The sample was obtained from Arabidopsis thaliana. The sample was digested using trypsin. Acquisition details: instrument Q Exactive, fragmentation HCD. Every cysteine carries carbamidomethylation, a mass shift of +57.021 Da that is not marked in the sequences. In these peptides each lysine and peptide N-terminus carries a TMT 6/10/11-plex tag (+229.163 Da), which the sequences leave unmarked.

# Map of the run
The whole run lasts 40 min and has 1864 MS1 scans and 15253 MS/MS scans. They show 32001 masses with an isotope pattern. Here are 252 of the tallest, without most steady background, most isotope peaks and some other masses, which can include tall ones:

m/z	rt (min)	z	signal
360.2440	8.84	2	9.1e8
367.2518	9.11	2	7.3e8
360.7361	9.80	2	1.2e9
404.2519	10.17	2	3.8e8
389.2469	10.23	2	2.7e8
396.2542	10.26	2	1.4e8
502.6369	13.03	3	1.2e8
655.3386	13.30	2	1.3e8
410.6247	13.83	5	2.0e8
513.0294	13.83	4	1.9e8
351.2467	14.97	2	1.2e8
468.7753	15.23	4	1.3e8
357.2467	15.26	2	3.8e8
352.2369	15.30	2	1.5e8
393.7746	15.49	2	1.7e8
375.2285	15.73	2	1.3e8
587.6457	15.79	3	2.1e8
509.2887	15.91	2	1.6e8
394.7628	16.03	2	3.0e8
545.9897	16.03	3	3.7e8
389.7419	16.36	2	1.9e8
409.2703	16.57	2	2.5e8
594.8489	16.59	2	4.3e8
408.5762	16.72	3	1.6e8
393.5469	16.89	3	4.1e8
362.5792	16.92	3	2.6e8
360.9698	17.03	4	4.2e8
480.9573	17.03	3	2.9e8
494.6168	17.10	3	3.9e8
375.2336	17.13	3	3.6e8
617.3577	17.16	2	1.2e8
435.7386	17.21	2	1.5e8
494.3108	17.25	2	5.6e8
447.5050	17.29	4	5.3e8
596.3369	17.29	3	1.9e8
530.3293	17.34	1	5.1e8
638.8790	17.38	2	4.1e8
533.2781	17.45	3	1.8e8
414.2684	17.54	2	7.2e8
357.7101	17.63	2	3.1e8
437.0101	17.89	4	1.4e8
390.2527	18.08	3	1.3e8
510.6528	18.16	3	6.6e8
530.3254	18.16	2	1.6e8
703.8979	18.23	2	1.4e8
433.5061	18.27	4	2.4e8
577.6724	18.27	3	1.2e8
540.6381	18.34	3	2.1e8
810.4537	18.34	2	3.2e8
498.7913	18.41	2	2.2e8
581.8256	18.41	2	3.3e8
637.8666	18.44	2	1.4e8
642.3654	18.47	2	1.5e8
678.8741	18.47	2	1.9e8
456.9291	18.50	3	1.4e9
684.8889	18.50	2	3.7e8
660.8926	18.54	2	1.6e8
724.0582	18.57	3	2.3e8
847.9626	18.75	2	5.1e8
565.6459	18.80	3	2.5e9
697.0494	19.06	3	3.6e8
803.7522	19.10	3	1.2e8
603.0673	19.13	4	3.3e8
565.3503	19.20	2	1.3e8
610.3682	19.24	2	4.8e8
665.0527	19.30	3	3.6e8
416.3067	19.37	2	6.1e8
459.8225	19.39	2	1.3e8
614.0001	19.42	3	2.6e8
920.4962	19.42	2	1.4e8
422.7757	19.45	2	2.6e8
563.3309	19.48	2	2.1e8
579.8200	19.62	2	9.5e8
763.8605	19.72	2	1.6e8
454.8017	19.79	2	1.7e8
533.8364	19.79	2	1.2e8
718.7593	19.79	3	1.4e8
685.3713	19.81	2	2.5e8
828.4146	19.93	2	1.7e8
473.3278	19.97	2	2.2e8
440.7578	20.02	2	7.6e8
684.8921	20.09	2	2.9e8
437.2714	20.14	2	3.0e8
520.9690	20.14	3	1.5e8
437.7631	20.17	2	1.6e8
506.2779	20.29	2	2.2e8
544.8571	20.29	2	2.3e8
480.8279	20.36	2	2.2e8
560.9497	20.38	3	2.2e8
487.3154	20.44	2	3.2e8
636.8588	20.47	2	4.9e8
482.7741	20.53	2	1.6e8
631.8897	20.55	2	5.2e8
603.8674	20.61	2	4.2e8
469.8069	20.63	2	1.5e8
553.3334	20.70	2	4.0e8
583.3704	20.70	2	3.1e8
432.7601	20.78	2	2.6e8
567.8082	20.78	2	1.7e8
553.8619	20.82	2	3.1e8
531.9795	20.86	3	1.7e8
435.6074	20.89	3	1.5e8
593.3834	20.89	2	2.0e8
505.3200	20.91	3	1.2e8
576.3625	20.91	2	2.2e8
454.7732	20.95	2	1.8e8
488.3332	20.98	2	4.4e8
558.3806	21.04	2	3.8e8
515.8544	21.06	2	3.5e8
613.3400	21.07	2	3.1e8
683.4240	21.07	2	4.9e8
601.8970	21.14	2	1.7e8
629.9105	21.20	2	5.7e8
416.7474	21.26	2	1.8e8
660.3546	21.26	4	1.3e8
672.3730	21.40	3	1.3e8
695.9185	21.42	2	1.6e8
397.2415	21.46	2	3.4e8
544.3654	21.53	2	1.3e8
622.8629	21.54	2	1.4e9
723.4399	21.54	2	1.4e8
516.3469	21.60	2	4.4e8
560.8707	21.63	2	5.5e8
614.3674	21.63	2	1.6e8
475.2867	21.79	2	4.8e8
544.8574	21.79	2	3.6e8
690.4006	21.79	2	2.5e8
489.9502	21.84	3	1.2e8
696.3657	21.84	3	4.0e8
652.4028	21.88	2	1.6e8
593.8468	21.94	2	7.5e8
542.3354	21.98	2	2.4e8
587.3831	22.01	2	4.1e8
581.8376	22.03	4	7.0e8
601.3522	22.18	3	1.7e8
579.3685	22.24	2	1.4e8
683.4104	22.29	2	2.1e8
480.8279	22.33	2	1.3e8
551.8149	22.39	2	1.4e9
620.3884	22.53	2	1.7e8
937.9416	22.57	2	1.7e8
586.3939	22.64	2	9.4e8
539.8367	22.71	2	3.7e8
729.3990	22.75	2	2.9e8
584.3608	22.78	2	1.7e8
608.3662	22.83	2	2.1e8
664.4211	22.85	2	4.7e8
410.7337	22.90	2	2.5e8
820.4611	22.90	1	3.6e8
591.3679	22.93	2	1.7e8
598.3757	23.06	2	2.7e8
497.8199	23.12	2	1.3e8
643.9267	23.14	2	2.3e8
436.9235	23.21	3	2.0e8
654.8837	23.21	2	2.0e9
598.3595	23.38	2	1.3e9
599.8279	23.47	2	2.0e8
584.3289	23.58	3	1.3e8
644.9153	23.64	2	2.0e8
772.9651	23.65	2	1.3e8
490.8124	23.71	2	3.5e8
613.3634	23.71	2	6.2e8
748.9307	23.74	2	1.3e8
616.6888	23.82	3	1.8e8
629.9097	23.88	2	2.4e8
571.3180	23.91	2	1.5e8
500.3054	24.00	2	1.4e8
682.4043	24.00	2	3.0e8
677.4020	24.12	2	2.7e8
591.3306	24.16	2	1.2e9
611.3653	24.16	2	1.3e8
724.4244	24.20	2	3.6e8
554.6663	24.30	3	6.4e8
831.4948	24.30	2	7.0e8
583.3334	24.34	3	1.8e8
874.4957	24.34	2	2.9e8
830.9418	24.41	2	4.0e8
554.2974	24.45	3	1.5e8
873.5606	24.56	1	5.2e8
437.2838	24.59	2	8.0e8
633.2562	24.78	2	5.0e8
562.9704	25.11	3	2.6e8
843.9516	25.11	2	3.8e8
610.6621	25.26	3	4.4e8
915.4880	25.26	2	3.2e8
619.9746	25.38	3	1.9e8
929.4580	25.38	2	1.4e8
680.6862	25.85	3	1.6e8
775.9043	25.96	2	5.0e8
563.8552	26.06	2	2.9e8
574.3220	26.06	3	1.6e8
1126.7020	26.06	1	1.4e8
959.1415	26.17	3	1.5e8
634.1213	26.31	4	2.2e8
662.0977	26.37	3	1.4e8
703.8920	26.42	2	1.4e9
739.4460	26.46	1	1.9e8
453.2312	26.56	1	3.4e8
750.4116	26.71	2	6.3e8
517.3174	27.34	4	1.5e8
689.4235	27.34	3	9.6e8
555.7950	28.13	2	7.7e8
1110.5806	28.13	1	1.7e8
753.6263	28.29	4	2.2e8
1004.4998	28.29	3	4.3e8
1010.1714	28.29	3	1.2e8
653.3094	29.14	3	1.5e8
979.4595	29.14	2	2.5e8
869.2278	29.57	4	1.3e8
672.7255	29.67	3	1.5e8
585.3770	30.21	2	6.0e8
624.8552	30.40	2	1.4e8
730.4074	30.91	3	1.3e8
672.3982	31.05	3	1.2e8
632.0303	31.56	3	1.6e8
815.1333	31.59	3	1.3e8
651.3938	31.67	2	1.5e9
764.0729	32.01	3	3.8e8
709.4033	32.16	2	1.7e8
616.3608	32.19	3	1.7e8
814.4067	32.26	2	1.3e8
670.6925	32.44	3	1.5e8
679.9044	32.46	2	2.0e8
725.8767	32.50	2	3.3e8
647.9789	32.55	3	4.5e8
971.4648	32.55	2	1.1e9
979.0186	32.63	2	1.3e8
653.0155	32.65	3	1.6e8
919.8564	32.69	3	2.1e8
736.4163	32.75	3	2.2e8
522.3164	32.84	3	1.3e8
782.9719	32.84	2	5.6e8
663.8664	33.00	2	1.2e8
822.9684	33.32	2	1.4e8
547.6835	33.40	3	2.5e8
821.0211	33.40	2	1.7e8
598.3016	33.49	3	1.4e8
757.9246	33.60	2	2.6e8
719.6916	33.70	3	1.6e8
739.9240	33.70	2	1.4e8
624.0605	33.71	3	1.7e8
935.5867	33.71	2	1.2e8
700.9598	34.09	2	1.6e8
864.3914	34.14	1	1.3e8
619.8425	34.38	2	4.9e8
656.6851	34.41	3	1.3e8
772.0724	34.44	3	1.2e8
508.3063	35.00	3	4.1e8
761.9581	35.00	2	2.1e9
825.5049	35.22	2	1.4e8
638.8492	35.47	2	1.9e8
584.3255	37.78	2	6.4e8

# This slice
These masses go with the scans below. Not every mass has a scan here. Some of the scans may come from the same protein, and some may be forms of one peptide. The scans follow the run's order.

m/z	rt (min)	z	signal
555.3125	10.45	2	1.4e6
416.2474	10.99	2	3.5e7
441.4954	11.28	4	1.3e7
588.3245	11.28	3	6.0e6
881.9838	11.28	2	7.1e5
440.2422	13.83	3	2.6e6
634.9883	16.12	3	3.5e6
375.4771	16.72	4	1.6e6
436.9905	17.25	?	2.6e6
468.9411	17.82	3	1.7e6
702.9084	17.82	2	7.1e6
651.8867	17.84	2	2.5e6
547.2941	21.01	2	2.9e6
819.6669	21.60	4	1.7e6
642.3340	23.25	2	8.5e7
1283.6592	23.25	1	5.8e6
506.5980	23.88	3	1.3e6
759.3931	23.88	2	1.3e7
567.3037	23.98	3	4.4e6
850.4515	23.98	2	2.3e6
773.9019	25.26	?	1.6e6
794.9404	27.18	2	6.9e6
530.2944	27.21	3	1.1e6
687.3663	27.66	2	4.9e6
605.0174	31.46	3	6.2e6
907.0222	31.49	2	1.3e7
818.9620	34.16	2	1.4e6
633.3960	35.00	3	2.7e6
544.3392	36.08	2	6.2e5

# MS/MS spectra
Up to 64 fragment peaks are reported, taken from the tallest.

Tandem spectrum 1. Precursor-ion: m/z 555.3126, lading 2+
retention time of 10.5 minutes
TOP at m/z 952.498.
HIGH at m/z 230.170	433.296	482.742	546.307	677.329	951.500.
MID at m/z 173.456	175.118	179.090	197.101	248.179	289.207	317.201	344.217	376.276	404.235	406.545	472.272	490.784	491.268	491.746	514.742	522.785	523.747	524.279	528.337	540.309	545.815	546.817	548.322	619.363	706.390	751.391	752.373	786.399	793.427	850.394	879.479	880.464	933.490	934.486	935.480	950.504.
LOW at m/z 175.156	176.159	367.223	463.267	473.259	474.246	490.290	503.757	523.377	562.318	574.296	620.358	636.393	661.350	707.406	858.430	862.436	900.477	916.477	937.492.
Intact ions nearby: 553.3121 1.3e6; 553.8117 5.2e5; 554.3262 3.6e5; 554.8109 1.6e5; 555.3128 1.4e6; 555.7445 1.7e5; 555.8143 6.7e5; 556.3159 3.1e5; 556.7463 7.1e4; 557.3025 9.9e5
Proposed peptides: {"SSSADGK": 0.99}
Source protein: Probable methyltransferase PMT2 (At1g26850, B9DFI7)
Fragment annotation: 230.170 [tag ion] | 289.207 [a1] | 317.201 [b1] | 376.276 [y1] | 404.235 [b2] | 433.296 [y2] | 463.267 [a3] | 473.259 [b3-H2O] | 491.268 [b3] | 546.307 [p-H2O++] | 548.322 [y3] | 619.363 [y4] | 677.329 [b5] | 706.390 [y5] | 793.427 [y6]

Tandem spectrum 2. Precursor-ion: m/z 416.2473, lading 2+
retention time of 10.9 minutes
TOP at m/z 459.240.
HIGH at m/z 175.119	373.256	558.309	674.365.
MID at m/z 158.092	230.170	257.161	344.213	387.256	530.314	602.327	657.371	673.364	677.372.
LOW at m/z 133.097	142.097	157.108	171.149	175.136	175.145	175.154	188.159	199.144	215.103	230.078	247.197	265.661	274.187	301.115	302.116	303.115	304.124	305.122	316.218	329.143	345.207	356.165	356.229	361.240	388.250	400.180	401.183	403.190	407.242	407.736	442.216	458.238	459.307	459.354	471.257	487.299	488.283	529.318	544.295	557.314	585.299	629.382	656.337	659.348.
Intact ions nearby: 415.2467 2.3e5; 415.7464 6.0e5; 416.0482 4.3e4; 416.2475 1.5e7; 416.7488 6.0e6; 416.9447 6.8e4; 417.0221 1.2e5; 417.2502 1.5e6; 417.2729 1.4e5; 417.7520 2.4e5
Proposed peptides: unidentified

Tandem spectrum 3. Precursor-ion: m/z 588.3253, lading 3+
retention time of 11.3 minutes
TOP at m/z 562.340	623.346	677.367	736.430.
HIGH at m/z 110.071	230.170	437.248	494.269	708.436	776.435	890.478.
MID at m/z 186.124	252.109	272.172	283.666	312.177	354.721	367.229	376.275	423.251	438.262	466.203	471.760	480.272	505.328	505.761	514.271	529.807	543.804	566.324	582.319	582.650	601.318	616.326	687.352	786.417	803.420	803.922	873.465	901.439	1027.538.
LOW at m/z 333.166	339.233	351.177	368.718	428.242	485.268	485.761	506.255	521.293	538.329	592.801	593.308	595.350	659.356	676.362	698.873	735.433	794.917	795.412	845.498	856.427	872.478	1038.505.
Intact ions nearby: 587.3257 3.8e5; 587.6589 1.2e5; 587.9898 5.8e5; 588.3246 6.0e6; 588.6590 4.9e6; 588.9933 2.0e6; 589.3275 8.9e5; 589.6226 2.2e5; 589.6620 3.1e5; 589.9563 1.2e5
Proposed peptides: {"HAQGIHNVDGEK": 0.99}
Source protein: Phosphoglycerate mutase-like protein 1 (At5g64460, Q9FGF0)
Fragment annotation: 110.071 [Imm-H] | 230.170 [tag ion] | 252.109 [internal HN] | 283.666 [b3++] | 312.177 [b4++] | 339.233 [a1] | 351.177 [internal HNV] | 367.229 [b1] | 368.718 [b5++] | 376.275 [y1] | 428.242 [b6-H2O++] | 437.248 [b6++] | 438.262 [b2] | 466.203 [internal HNVD] | 485.268 [b7-H2O++] | 485.761 [b7-NH3++] | 494.269 [b7++] | 505.761 [y7-NH3++] | 514.271 [y7++] | 538.329 [a3] | 543.804 [b8++] | 562.340 [y3] | 566.324 [b3] | 582.319 [p-H2O+++] | 582.650 [p-NH3+++] | 592.801 [b9-NH3++] | 593.308 [b9-NH3++ M+1] | 595.350 [a4] | 601.318 [b9++] | 623.346 [b4] | 659.356 [y4-H2O] | 677.367 [y4] | 698.873 [y11++] | 708.436 [a5] | 736.430 [b5] | 776.435 [y5] | 890.478 [y6] | 1027.538 [y7]

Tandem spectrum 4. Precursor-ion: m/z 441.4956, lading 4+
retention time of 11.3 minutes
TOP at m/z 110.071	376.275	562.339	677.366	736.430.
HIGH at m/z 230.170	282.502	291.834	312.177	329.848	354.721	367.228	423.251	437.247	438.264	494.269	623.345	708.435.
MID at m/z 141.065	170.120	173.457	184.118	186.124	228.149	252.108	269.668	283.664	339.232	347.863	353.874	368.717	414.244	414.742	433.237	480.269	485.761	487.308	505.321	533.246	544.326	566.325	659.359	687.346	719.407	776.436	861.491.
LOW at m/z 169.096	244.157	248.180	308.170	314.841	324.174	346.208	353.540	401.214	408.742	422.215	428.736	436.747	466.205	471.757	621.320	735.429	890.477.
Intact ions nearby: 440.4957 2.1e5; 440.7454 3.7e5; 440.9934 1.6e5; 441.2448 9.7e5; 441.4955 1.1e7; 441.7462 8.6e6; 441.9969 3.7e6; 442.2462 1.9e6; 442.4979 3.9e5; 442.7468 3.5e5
The same neutral mass as scan 3, in a different charge state and at about the same time. The peaks in common include that scan's b5++, b6++, b7++, y1, y3, y4, y5 and y6.
Proposed peptides: {"HAQGIHNVDGEK": 0.99}
Source protein: Phosphoglycerate mutase-like protein 1 (At5g64460, Q9FGF0)
Fragment annotation: 110.071 [Imm-H] | 184.118 [b1++] | 230.170 [tag ion] | 244.157 [y2-H2O++] | 252.108 [internal HN] | 283.664 [b3++] | 291.834 [b6+++] | 308.170 [internal GIH] | 312.177 [b4++] | 329.848 [b7+++] | 339.232 [a1] | 367.228 [b1] | 368.717 [b5++] | 376.275 [y1] | 401.214 [b9+++] | 422.215 [internal GIHN] | 428.736 [b6-NH3++] | 437.247 [b6++] | 438.264 [b2] | 466.205 [internal HNVD] | 485.761 [b7-NH3++] | 487.308 [y2-H2O] | 494.269 [b7++] | 505.321 [y2] | 544.326 [y3-H2O] | 562.339 [y3] | 566.325 [b3] | 623.345 [b4] | 659.359 [y4-H2O] | 677.366 [y4] | 708.435 [a5] | 719.407 [b5-NH3] | 736.430 [b5] | 776.436 [y5] | 890.477 [y6]

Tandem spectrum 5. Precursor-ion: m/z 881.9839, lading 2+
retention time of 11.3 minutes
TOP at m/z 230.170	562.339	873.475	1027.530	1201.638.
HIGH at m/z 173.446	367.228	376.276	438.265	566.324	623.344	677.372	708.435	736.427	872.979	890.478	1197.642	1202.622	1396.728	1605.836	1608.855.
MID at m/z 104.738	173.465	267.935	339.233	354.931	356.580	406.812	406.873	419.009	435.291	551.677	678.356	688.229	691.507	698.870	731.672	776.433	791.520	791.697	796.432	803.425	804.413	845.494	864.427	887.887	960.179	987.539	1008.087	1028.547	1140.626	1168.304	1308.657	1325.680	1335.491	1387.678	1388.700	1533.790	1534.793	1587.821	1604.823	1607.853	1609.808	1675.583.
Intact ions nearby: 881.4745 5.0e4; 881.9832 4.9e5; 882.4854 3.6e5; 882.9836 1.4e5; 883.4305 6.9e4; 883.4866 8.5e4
Same neutral mass as scan 4, in a different charge state and at about the same time. The peaks in common include scan 4's b3, b4, b5, y1, y3, y4, y5 and y6.
Proposed peptides: {"HAQGIHNVDGEK": 0.99}
Source protein: Phosphoglycerate mutase-like protein 1 (At5g64460, Q9FGF0)
Fragment annotation: 230.170 [tag ion] | 339.233 [a1] | 367.228 [b1] | 376.276 [y1] | 438.265 [b2] | 562.339 [y3] | 566.324 [b3] | 623.344 [b4] | 677.372 [y4] | 698.870 [y11++] | 708.435 [a5] | 736.427 [b5] | 776.433 [y5] | 845.494 [a6] | 872.979 [p-H2O++] | 873.475 [b6] | 890.478 [y6] | 987.539 [b7] | 1027.530 [y7] | 1140.626 [y8] | 1197.642 [y9] | 1201.638 [b9] | 1308.657 [y10-NH3] | 1325.680 [y10] | 1387.678 [b11] | 1396.728 [y11]

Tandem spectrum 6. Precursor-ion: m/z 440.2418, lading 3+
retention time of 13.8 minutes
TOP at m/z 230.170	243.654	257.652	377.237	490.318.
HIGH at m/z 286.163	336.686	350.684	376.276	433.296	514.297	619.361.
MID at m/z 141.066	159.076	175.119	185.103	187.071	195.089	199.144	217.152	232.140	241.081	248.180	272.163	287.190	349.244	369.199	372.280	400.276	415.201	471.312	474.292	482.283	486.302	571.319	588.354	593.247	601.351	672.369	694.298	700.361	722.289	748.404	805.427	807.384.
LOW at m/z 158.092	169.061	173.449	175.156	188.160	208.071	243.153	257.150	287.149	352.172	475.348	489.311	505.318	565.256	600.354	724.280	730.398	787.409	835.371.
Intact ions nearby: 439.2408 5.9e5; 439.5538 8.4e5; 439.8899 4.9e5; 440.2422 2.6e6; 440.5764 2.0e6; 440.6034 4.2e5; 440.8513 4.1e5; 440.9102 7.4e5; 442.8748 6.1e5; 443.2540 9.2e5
Proposed peptides: {"FHGEEGGK": 0.99}
Source protein: Proteasome assembly chaperone 2 (At3g18940, A0A5S9XDH9)
Fragment annotation: 159.076 [internal GE-CO] | 169.061 [internal GE-H2O] | 187.071 [internal GE] | 195.089 [internal HG] | 217.152 [y2++] | 230.170 [tag ion] | 257.652 [b2++] | 286.163 [b3++] | 349.244 [a1] | 350.684 [b4++] | 376.276 [y1] | 377.237 [b1] | 415.201 [b5++] | 433.296 [y2] | 486.302 [a2] | 490.318 [y3] | 514.297 [b2] | 571.319 [b3] | 601.351 [y4-H2O] | 619.361 [y4] | 672.369 [a4] | 700.361 [b4] | 730.398 [y5-H2O] | 748.404 [y5] | 787.409 [y6-H2O] | 805.427 [y6]

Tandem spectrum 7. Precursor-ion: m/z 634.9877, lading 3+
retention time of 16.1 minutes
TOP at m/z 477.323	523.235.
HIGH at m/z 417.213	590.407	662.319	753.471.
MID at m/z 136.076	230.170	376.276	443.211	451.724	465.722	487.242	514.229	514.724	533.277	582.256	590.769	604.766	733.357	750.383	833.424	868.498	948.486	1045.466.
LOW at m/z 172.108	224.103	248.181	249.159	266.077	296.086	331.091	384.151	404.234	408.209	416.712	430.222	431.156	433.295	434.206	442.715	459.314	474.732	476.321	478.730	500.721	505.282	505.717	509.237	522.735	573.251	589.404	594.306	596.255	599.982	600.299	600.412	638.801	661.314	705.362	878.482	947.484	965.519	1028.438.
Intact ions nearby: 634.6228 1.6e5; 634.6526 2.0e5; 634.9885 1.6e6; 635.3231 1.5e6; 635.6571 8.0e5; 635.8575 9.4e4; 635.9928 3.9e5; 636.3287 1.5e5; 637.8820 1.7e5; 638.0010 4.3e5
Proposed peptides: none found

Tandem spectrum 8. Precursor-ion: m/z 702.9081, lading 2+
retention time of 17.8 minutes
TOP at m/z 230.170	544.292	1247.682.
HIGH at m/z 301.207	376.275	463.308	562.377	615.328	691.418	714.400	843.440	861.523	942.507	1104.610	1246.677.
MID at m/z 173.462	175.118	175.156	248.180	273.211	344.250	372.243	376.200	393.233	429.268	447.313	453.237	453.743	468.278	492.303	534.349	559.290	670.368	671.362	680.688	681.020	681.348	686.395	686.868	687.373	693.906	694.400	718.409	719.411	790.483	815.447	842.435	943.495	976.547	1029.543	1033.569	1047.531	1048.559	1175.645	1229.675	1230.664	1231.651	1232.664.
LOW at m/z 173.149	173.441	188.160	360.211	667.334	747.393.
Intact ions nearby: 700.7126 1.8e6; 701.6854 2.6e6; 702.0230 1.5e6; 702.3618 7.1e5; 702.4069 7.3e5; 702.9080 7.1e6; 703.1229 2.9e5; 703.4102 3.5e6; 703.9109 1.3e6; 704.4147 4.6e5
Proposed peptides: {"AAGDAVEVSK": 0.99}
Source protein: Mitochondrial import receptor subunit TOM9-2 (TOM9-2, Q9FNC9)
Fragment annotation: 230.170 [tag ion] | 273.211 [a1] | 301.207 [b1] | 344.250 [a2] | 372.243 [b2] | 376.275 [y1] | 429.268 [b3] | 463.308 [y2] | 544.292 [b4] | 562.377 [y3] | 615.328 [b5] | 691.418 [y4] | 693.906 [p-H2O++] | 694.400 [p-NH3++] | 714.400 [b6] | 790.483 [y5] | 815.447 [a7] | 843.440 [b7] | 861.523 [y6] | 942.507 [b8] | 976.547 [y7] | 1029.543 [b9] | 1033.569 [y8] | 1104.610 [y9]

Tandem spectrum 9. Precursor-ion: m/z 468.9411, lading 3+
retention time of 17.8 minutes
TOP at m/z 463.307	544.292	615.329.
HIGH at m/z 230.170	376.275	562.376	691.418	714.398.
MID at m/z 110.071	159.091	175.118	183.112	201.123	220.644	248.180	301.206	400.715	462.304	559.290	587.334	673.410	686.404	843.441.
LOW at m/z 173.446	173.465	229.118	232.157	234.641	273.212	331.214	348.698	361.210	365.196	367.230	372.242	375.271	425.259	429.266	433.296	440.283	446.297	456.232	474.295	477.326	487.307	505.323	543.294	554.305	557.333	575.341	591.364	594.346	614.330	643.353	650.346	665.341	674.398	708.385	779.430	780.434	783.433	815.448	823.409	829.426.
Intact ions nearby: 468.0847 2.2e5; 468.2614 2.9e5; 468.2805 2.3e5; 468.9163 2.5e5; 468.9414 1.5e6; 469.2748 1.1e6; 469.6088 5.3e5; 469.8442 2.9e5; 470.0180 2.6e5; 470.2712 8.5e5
Same neutral mass as scan 8, in a different charge state and at about the same time. The peaks in common include that scan's b4, b5, b6, b7, y1, y2, y3 and y4.
Proposed peptides: {"AAGDAVEVSK": 0.99}
Source protein: Mitochondrial import receptor subunit TOM9-2 (TOM9-2, Q9FNC9)
Fragment annotation: 201.123 [internal VE-CO] | 229.118 [internal VE] | 230.170 [tag ion] | 232.157 [y2++] | 273.212 [a1] | 301.206 [b1] | 372.242 [b2] | 376.275 [y1] | 429.266 [b3] | 463.307 [y2] | 544.292 [b4] | 562.376 [y3] | 587.334 [a5] | 615.329 [b5] | 673.410 [y4-H2O] | 674.398 [y4-NH3] | 686.404 [a6] | 691.418 [y4] | 714.398 [b6] | 815.448 [a7] | 843.441 [b7]

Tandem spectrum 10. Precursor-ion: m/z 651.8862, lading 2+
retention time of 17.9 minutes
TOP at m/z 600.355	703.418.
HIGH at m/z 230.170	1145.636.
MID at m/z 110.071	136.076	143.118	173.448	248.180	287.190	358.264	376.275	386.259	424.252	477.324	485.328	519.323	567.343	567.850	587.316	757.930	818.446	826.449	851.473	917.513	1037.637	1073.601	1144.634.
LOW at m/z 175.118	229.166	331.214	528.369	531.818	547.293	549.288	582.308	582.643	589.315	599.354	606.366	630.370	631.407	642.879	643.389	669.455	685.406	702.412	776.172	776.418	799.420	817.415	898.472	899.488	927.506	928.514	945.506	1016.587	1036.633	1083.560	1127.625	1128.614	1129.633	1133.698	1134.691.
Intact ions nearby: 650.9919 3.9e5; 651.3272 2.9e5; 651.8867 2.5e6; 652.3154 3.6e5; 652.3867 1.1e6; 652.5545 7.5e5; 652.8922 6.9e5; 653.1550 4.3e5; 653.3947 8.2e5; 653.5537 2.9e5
Proposed peptides: {"GVVDPETK": 0.99}
Source protein: GMP synthase [glutamine-hydrolyzing] (At1g63660, Q9CAD1)
Fragment annotation: 230.170 [tag ion] | 287.190 [b1] | 358.264 [a2] | 376.275 [y1] | 386.259 [b2] | 477.324 [y2] | 485.328 [b3] | 600.355 [b4] | 606.366 [y3] | 642.879 [p-H2O++] | 685.406 [y4-H2O] | 703.418 [y4] | 818.446 [y5] | 826.449 [b6] | 917.513 [y6] | 927.506 [b7] | 928.514 [b7 M+1] | 1016.587 [y7]

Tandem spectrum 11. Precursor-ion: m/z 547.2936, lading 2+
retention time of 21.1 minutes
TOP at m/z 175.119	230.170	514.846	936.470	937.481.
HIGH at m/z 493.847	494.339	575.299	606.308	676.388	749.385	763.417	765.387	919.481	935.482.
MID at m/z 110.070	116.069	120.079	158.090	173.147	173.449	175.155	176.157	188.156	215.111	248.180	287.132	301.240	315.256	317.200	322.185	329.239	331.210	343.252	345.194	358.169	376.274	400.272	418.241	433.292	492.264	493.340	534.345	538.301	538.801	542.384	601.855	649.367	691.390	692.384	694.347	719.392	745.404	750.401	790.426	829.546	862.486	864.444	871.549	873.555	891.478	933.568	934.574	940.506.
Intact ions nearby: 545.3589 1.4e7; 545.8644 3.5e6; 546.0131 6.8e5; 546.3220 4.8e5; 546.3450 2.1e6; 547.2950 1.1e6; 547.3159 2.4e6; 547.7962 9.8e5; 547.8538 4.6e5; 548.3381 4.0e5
Proposed peptides: {"DFNIAER": 0.85}
Source protein: Probable LRR receptor-like serine/threonine-protein kinase At1g53430 (At1g53430, C0LGG8)
Fragment annotation: 120.079 [Imm-F] | 158.090 [y1-NH3] | 175.119 [y1] | 230.170 [tag ion] | 287.132 [y2-NH3] | 317.200 [a1] | 345.194 [b1] | 358.169 [y3-NH3] | 492.264 [b2] | 606.308 [b3] | 719.392 [b4] | 749.385 [y6] | 790.426 [b5] | 891.478 [a6] | 919.481 [b6]

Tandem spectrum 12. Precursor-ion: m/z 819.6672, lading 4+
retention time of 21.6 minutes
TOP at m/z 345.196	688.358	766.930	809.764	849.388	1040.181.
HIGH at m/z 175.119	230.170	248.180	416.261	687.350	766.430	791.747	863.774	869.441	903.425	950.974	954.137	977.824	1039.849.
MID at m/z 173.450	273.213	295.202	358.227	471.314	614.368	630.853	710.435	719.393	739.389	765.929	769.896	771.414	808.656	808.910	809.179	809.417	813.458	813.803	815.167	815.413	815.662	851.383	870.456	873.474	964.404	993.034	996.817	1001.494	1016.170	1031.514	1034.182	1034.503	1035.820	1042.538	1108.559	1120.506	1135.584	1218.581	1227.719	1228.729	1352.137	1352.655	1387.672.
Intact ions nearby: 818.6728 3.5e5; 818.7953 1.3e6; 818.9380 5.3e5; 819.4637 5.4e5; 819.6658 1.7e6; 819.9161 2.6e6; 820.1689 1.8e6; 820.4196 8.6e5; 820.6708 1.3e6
Proposed peptides: {"N(+0.98)GGIDTDKDYPYKGVDGTCDQIR": 0.99}
Source protein: Cysteine proteinase RD21A (RD21A, P43297)
Fragment annotation: 175.119 [y1] | 230.170 [tag ion] | 345.196 [b1] | 416.261 [y3] | 630.853 [b8++] | 687.350 [b5] | 688.358 [b9++] | 719.393 [b13+++] | 739.389 [y11++] | 769.896 [b10++] | 771.414 [b15+++] | 791.747 [y16+++] | 809.417 [b11-H2O++] | 809.764 [b16+++] | 815.167 [p-H2O++++] | 815.413 [p-NH3++++] | 815.662 [p-NH3++++ M+1] | 849.388 [y7] | 863.774 [y18+++] | 869.441 [y13++] | 903.425 [b7] | 950.974 [y14++] | 954.137 [b20+++] | 964.404 [y8] | 977.824 [y22+++] | 996.817 [b21+++] | 1034.503 [b22+++] | 1120.506 [y10] | 1352.655 [y19++]

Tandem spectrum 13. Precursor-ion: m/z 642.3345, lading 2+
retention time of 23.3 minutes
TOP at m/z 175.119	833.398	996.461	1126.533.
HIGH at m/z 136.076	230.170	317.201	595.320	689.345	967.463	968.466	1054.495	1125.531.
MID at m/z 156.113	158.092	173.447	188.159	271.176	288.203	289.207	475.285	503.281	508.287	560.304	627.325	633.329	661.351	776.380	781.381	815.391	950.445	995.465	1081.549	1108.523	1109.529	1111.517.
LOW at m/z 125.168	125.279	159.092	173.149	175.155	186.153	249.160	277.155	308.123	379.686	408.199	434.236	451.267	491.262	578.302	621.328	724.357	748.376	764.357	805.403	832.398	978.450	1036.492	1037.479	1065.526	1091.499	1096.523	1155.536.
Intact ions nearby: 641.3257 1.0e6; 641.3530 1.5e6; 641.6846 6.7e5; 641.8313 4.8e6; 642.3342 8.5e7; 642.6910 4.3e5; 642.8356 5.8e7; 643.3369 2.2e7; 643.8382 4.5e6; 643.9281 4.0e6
Proposed peptides: {"SWGESGYLR": 0.99}
Source protein: Cysteine proteinase RD21A (RD21A, P43297)
Fragment annotation: 136.076 [Imm-Y] | 158.092 [y1-NH3] | 159.092 [Imm-W] | 175.119 [y1] | 230.170 [tag ion] | 249.160 [internal YL-CO] | 271.176 [y2-NH3] | 277.155 [internal YL] | 288.203 [y2] | 289.207 [a1] | 308.123 [internal SGY] | 317.201 [b1] | 434.236 [y3-NH3] | 451.267 [y3] | 475.285 [a2] | 491.262 [y4-NH3] | 503.281 [b2] | 508.287 [y4] | 560.304 [b3] | 595.320 [y5] | 633.329 [p-H2O++] | 661.351 [a4] | 689.345 [b4] | 724.357 [y6] | 764.357 [y7-NH3] | 776.380 [b5] | 781.381 [y7] | 805.403 [a6] | 815.391 [b6-H2O] | 833.398 [b6] | 967.463 [y8] | 968.466 [a7] | 978.450 [b7-H2O] | 996.461 [b7]

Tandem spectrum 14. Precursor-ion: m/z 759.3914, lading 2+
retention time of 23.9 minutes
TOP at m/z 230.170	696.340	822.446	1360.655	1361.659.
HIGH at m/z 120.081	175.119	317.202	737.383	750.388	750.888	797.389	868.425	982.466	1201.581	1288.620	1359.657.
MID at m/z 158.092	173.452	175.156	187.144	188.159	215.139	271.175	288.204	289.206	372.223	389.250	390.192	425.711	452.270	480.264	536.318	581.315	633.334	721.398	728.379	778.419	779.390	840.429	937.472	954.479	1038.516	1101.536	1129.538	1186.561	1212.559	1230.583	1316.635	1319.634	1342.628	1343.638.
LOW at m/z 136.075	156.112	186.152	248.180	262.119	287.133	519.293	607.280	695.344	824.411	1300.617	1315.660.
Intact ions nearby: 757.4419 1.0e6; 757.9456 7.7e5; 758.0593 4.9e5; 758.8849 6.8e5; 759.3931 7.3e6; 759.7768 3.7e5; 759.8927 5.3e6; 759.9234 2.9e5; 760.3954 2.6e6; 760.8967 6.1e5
Proposed peptides: {"SYTDTANFTLR": 0.99}
Source protein: OVARIAN TUMOR DOMAIN-containing deubiquitinating enzyme 2 (OTU2, Q9LPT6)
Fragment annotation: 120.081 [Imm-F] | 136.075 [Imm-Y] | 158.092 [y1-NH3] | 175.119 [y1] | 187.144 [internal TL-CO] | 215.139 [internal TL] | 230.170 [tag ion] | 262.119 [internal NF] | 271.175 [y2-NH3] | 287.133 [internal TAN] | 288.204 [y2] | 289.206 [a1] | 317.202 [b1] | 372.223 [y3-NH3] | 389.250 [y3] | 452.270 [a2] | 480.264 [b2] | 519.293 [y4-NH3] | 536.318 [y4] | 581.315 [b3] | 633.334 [y5-NH3] | 696.340 [b4] | 721.398 [y6] | 750.388 [p-H2O++] | 750.888 [p-H2O++ M+1] | 797.389 [b5] | 822.446 [y7] | 840.429 [a6] | 868.425 [b6] | 937.472 [y8] | 982.466 [b7] | 1038.516 [y9] | 1101.536 [a8] | 1129.538 [b8] | 1201.581 [y10] | 1230.583 [b9]

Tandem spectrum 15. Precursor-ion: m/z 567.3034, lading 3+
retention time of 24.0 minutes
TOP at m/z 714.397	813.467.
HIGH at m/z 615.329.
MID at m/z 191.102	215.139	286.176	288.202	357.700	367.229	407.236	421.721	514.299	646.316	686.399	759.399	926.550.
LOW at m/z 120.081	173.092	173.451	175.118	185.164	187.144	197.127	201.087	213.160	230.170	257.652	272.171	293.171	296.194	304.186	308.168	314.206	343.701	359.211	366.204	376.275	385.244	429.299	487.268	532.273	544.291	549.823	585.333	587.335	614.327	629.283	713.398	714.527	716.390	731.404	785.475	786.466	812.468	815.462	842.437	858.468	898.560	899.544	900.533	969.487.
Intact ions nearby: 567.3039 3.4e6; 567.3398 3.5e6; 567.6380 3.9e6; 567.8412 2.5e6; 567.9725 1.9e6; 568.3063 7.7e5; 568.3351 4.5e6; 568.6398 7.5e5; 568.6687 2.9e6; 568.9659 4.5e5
Proposed peptides: {"HFAEQVLNEDLR": 0.99}
Source protein: Chlorophyllide a oxygenase, chloroplastic (CAO, Q9MBA1)
Fragment annotation: 120.081 [Imm-F] | 175.118 [y1] | 230.170 [tag ion] | 257.652 [b2++] | 288.202 [y2] | 293.171 [b3++] | 367.229 [b1] | 421.721 [b5++] | 514.299 [b2] | 532.273 [y4] | 585.333 [b3] | 629.283 [y5-NH3] | 646.316 [y5] | 759.399 [y6] | 842.437 [b5] | 858.468 [y7]

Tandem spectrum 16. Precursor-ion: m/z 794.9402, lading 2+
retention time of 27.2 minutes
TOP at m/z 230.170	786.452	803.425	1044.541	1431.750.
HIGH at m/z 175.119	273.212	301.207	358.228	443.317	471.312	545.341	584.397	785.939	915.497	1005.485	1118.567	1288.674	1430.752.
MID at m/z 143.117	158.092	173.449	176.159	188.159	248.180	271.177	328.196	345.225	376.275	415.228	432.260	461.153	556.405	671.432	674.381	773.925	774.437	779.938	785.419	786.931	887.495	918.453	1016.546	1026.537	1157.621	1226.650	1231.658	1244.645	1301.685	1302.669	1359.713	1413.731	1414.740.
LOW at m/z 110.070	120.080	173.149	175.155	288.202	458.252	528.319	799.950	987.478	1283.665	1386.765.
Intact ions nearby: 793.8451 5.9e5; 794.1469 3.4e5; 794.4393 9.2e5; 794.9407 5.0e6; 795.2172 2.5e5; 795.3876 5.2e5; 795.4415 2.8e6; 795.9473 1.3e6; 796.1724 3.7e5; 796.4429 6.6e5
Proposed peptides: {"AGLISDEEISGLR": 0.99}
Source protein: Protein TRIGALACTOSYLDIACYLGLYCEROL 3, chloroplastic (TGD3, Q9AT00)
Fragment annotation: 158.092 [y1-NH3] | 175.119 [y1] | 230.170 [tag ion] | 271.177 [y2-NH3] | 273.212 [a1] | 288.202 [y2] | 301.207 [b1] | 328.196 [y3-NH3] | 345.225 [y3] | 358.228 [b2] | 415.228 [y4-NH3] | 432.260 [y4] | 443.317 [a3] | 461.153 [internal SDEE] | 471.312 [b3] | 528.319 [y5-NH3] | 545.341 [y5] | 556.405 [a4] | 584.397 [b4] | 671.432 [b5] | 674.381 [y6] | 785.419 [y7-H2O] | 785.939 [p-H2O++] | 786.452 [b6] | 803.425 [y7] | 915.497 [b7] | 918.453 [y8] | 987.478 [y9-H2O] | 1005.485 [y9] | 1016.546 [a8] | 1026.537 [b8-H2O] | 1044.541 [b8] | 1118.567 [y10] | 1157.621 [b9] | 1226.650 [b10-H2O] | 1231.658 [y11] | 1244.645 [b10] | 1283.665 [b11-H2O] | 1288.674 [y12] | 1301.685 [b11]

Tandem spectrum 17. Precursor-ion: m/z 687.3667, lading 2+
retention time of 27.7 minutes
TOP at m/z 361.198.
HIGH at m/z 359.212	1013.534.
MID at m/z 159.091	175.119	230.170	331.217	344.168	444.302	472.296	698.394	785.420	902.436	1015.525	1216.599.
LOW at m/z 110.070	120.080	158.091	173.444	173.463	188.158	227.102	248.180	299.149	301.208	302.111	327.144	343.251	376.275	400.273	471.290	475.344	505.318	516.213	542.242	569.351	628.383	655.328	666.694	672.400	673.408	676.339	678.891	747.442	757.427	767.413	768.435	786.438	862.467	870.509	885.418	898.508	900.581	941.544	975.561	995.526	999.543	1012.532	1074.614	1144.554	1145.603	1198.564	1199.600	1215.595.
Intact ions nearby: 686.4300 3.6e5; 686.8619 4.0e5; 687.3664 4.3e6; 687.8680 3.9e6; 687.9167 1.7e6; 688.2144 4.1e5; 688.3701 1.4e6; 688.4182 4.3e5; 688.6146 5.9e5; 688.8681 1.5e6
Proposed peptides: {"ELPESIDWR": 0.99}
Source protein: Cysteine proteinase RD21A (RD21A, P43297)
Fragment annotation: 158.091 [y1-NH3] | 159.091 [Imm-W] | 175.119 [y1] | 227.102 [internal PE] | 230.170 [tag ion] | 302.111 [internal DW] | 331.217 [a1] | 344.168 [y2-NH3] | 359.212 [b1] | 361.198 [y2] | 444.302 [a2] | 472.296 [b2] | 542.242 [internal PESID] | 569.351 [b3] | 676.339 [y5] | 698.394 [b4] | 757.427 [a5] | 767.413 [b5-H2O] | 785.420 [b5] | 870.509 [a6] | 885.418 [y7-NH3] | 898.508 [b6] | 902.436 [y7] | 995.526 [b7-H2O] | 1013.534 [b7] | 1015.525 [y8]

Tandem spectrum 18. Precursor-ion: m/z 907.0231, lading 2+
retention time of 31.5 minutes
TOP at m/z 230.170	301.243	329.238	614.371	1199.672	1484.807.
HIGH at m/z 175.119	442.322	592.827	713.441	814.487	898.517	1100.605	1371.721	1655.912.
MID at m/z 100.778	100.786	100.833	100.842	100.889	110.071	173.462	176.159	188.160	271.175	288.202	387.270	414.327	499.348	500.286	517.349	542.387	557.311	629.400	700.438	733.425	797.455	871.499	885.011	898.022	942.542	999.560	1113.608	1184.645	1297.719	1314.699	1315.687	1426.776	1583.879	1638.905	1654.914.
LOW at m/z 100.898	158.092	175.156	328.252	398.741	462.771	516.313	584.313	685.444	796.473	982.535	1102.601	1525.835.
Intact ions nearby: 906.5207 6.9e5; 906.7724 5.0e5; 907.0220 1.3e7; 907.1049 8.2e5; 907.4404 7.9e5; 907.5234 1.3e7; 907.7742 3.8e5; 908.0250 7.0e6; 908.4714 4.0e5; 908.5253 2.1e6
Proposed peptides: {"VLGDVTQGNALEVLR": 0.99}
Source protein: GMP synthase [glutamine-hydrolyzing] (At1g63660, Q9CAD1)
Fragment annotation: 158.092 [y1-NH3] | 175.119 [y1] | 230.170 [tag ion] | 271.175 [y2-NH3] | 288.202 [y2] | 301.243 [a1] | 329.238 [b1] | 387.270 [y3] | 398.741 [y7-H2O++] | 414.327 [a2] | 442.322 [b2] | 499.348 [b3] | 500.286 [y9++] | 516.313 [y4] | 614.371 [b4] | 629.400 [y5] | 685.444 [a5] | 700.438 [y6] | 713.441 [b5] | 796.473 [b6-H2O] | 797.455 [y7-NH3] | 814.487 [b6] | 871.499 [y8] | 898.022 [p-H2O++] | 898.517 [p-NH3++] | 942.542 [b7] | 982.535 [b8-NH3] | 999.560 [b8] | 1100.605 [y10] | 1113.608 [b9] | 1184.645 [b10] | 1199.672 [y11] | 1297.719 [b11] | 1314.699 [y12] | 1371.721 [y13] | 1426.776 [b12] | 1484.807 [y14] | 1525.835 [b13]

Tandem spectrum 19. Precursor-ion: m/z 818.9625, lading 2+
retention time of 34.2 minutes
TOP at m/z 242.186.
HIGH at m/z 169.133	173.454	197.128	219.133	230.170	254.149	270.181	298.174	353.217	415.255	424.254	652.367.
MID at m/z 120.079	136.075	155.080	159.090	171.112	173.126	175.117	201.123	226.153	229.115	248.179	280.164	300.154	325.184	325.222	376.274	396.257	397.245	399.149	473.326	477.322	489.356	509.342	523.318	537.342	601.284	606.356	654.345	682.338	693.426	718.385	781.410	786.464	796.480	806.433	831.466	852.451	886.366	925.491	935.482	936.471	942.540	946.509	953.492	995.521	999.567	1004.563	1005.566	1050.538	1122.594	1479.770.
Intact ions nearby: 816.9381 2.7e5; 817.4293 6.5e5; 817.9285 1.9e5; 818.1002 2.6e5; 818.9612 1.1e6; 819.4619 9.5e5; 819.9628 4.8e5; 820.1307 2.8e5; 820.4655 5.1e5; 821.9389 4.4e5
Proposed peptides: unassigned

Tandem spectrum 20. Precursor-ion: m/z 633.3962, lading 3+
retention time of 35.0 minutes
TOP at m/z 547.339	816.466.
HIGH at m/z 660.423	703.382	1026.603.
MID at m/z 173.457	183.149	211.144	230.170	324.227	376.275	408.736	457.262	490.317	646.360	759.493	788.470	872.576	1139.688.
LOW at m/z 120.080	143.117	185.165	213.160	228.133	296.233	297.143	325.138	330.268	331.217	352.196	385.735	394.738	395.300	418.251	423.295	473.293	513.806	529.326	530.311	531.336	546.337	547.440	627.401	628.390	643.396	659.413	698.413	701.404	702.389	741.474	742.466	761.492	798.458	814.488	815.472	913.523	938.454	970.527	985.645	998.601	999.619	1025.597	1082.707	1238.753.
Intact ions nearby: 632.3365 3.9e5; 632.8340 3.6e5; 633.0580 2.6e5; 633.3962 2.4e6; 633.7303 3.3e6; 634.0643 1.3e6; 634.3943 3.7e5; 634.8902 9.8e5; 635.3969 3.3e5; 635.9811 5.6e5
Proposed peptides: {"TSLN(+0.98)GIPLLVLGNK": 0.99}
Source protein: ADP-ribosylation factor-like protein 8a (ARL8A, Q8VY57) (or a close relative)
Fragment annotation: 183.149 [internal IP-CO] | 185.165 [internal LV-CO] | 211.144 [internal IP] | 213.160 [internal LV] | 230.170 [tag ion] | 324.227 [internal IPL] | 331.217 [b1] | 376.275 [y1] | 418.251 [b2] | 423.295 [internal PLLV] | 473.293 [y2-NH3] | 490.317 [y2] | 529.326 [y3-H2O] | 530.311 [y3-NH3] | 531.336 [b3] | 547.339 [y3] | 643.396 [y4-NH3] | 646.360 [b4] | 660.423 [y4] | 703.382 [b5] | 742.466 [y5-NH3] | 759.493 [y5] | 788.470 [a6] | 798.458 [b6-H2O] | 816.466 [b6] | 872.576 [y6] | 913.523 [b7] | 998.601 [a8] | 1026.603 [b8] | 1082.707 [y8] | 1139.688 [b9] | 1238.753 [b10]

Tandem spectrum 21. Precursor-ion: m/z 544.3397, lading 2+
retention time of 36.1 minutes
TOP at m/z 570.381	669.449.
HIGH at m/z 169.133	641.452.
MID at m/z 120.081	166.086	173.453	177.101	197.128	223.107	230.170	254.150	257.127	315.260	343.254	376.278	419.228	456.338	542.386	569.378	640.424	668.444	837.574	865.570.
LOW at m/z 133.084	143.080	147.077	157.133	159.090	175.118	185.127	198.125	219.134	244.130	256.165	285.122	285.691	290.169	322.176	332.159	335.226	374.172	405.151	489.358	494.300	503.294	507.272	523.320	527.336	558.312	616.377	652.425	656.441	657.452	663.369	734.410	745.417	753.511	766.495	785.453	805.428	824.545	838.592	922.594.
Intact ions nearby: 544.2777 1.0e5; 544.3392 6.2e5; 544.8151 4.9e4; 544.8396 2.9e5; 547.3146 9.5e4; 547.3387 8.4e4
Proposed peptides: {"ILNVPVGF": 0.99}
Source protein: GMP synthase [glutamine-hydrolyzing] (At1g63660, Q9CAD1)
Fragment annotation: 120.081 [Imm-F] | 166.086 [y1] | 169.133 [internal VP-CO] | 197.128 [internal VP] | 223.107 [y2] | 230.170 [tag ion] | 254.150 [internal PVG] | 315.260 [a1] | 322.176 [y3] | 343.254 [b1] | 419.228 [y4] | 456.338 [b2] | 542.386 [a3] | 570.381 [b3] | 641.452 [a4] | 652.425 [b4-NH3] | 669.449 [b4] | 745.417 [y7] | 766.495 [b5] | 837.574 [a6] | 865.570 [b6] | 922.594 [b7]

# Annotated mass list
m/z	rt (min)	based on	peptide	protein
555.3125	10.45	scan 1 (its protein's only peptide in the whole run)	SSSADGK	At1g26850 (rests on one peptide)
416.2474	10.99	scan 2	unlabelled	-
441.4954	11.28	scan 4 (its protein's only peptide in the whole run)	HAQGIHNVDGEK	At5g64460 (rests on one peptide)
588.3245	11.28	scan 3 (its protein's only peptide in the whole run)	HAQGIHNVDGEK	At5g64460 (rests on one peptide)
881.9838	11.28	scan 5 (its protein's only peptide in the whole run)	HAQGIHNVDGEK	At5g64460 (rests on one peptide)
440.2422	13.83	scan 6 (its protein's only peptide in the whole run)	FHGEEGGK	Proteasome assembly chaperone 2 (A0A5S9XDH9) (rests on one peptide)
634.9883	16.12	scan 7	unlabelled	-
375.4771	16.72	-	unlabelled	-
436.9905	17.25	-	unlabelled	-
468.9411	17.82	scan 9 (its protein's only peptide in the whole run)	AAGDAVEVSK	TOM9-2 (rests on one peptide)
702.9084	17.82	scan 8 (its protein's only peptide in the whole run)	AAGDAVEVSK	TOM9-2 (rests on one peptide)
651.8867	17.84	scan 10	GVVDPETK	GMP synthase [glutamine-hydrolyzing] (Q9CAD1)
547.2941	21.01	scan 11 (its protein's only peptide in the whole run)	DFNIAER	At1g53430 (rests on one peptide)
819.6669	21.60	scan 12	N(+0.98)GGIDTDKDYPYKGVDGTCDQIR	RD21A
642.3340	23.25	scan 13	SWGESGYLR	RD21A
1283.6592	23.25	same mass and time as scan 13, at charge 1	SWGESGYLR	RD21A
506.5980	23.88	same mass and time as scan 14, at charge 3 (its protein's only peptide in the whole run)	SYTDTANFTLR	OTU2 (rests on one peptide)
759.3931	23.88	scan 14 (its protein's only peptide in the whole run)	SYTDTANFTLR	OTU2 (rests on one peptide)
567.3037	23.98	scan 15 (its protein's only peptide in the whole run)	HFAEQVLNEDLR	CAO (rests on one peptide)
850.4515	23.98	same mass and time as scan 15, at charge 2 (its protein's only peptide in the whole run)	HFAEQVLNEDLR	CAO (rests on one peptide)
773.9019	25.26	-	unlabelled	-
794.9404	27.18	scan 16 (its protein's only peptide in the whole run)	AGLISDEEISGLR	TGD3 (rests on one peptide)
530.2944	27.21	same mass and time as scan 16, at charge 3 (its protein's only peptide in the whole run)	AGLISDEEISGLR	TGD3 (rests on one peptide)
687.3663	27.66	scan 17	ELPESIDWR	RD21A
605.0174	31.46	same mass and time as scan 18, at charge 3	VLGDVTQGNALEVLR	GMP synthase [glutamine-hydrolyzing] (Q9CAD1)
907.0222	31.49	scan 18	VLGDVTQGNALEVLR	GMP synthase [glutamine-hydrolyzing] (Q9CAD1)
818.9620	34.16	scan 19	unlabelled	-
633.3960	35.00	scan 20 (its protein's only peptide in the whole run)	TSLN(+0.98)GIPLLVLGNK	ARL8A (or a close relative) (rests on one peptide)
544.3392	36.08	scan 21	ILNVPVGF	GMP synthase [glutamine-hydrolyzing] (Q9CAD1)

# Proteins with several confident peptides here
- Scans 10, 18 and 21: 3 peptides of GMP synthase [glutamine-hydrolyzing] (At1g63660, Q9CAD1). These scans cover residues 300-307, 398-405 and 420-434 of its 534 residues.
- Scans 12, 13 and 17: 3 peptides of Cysteine proteinase RD21A (RD21A, P43297). These scans cover residues 136-144, 215-237 and 322-330 of its 462 residues.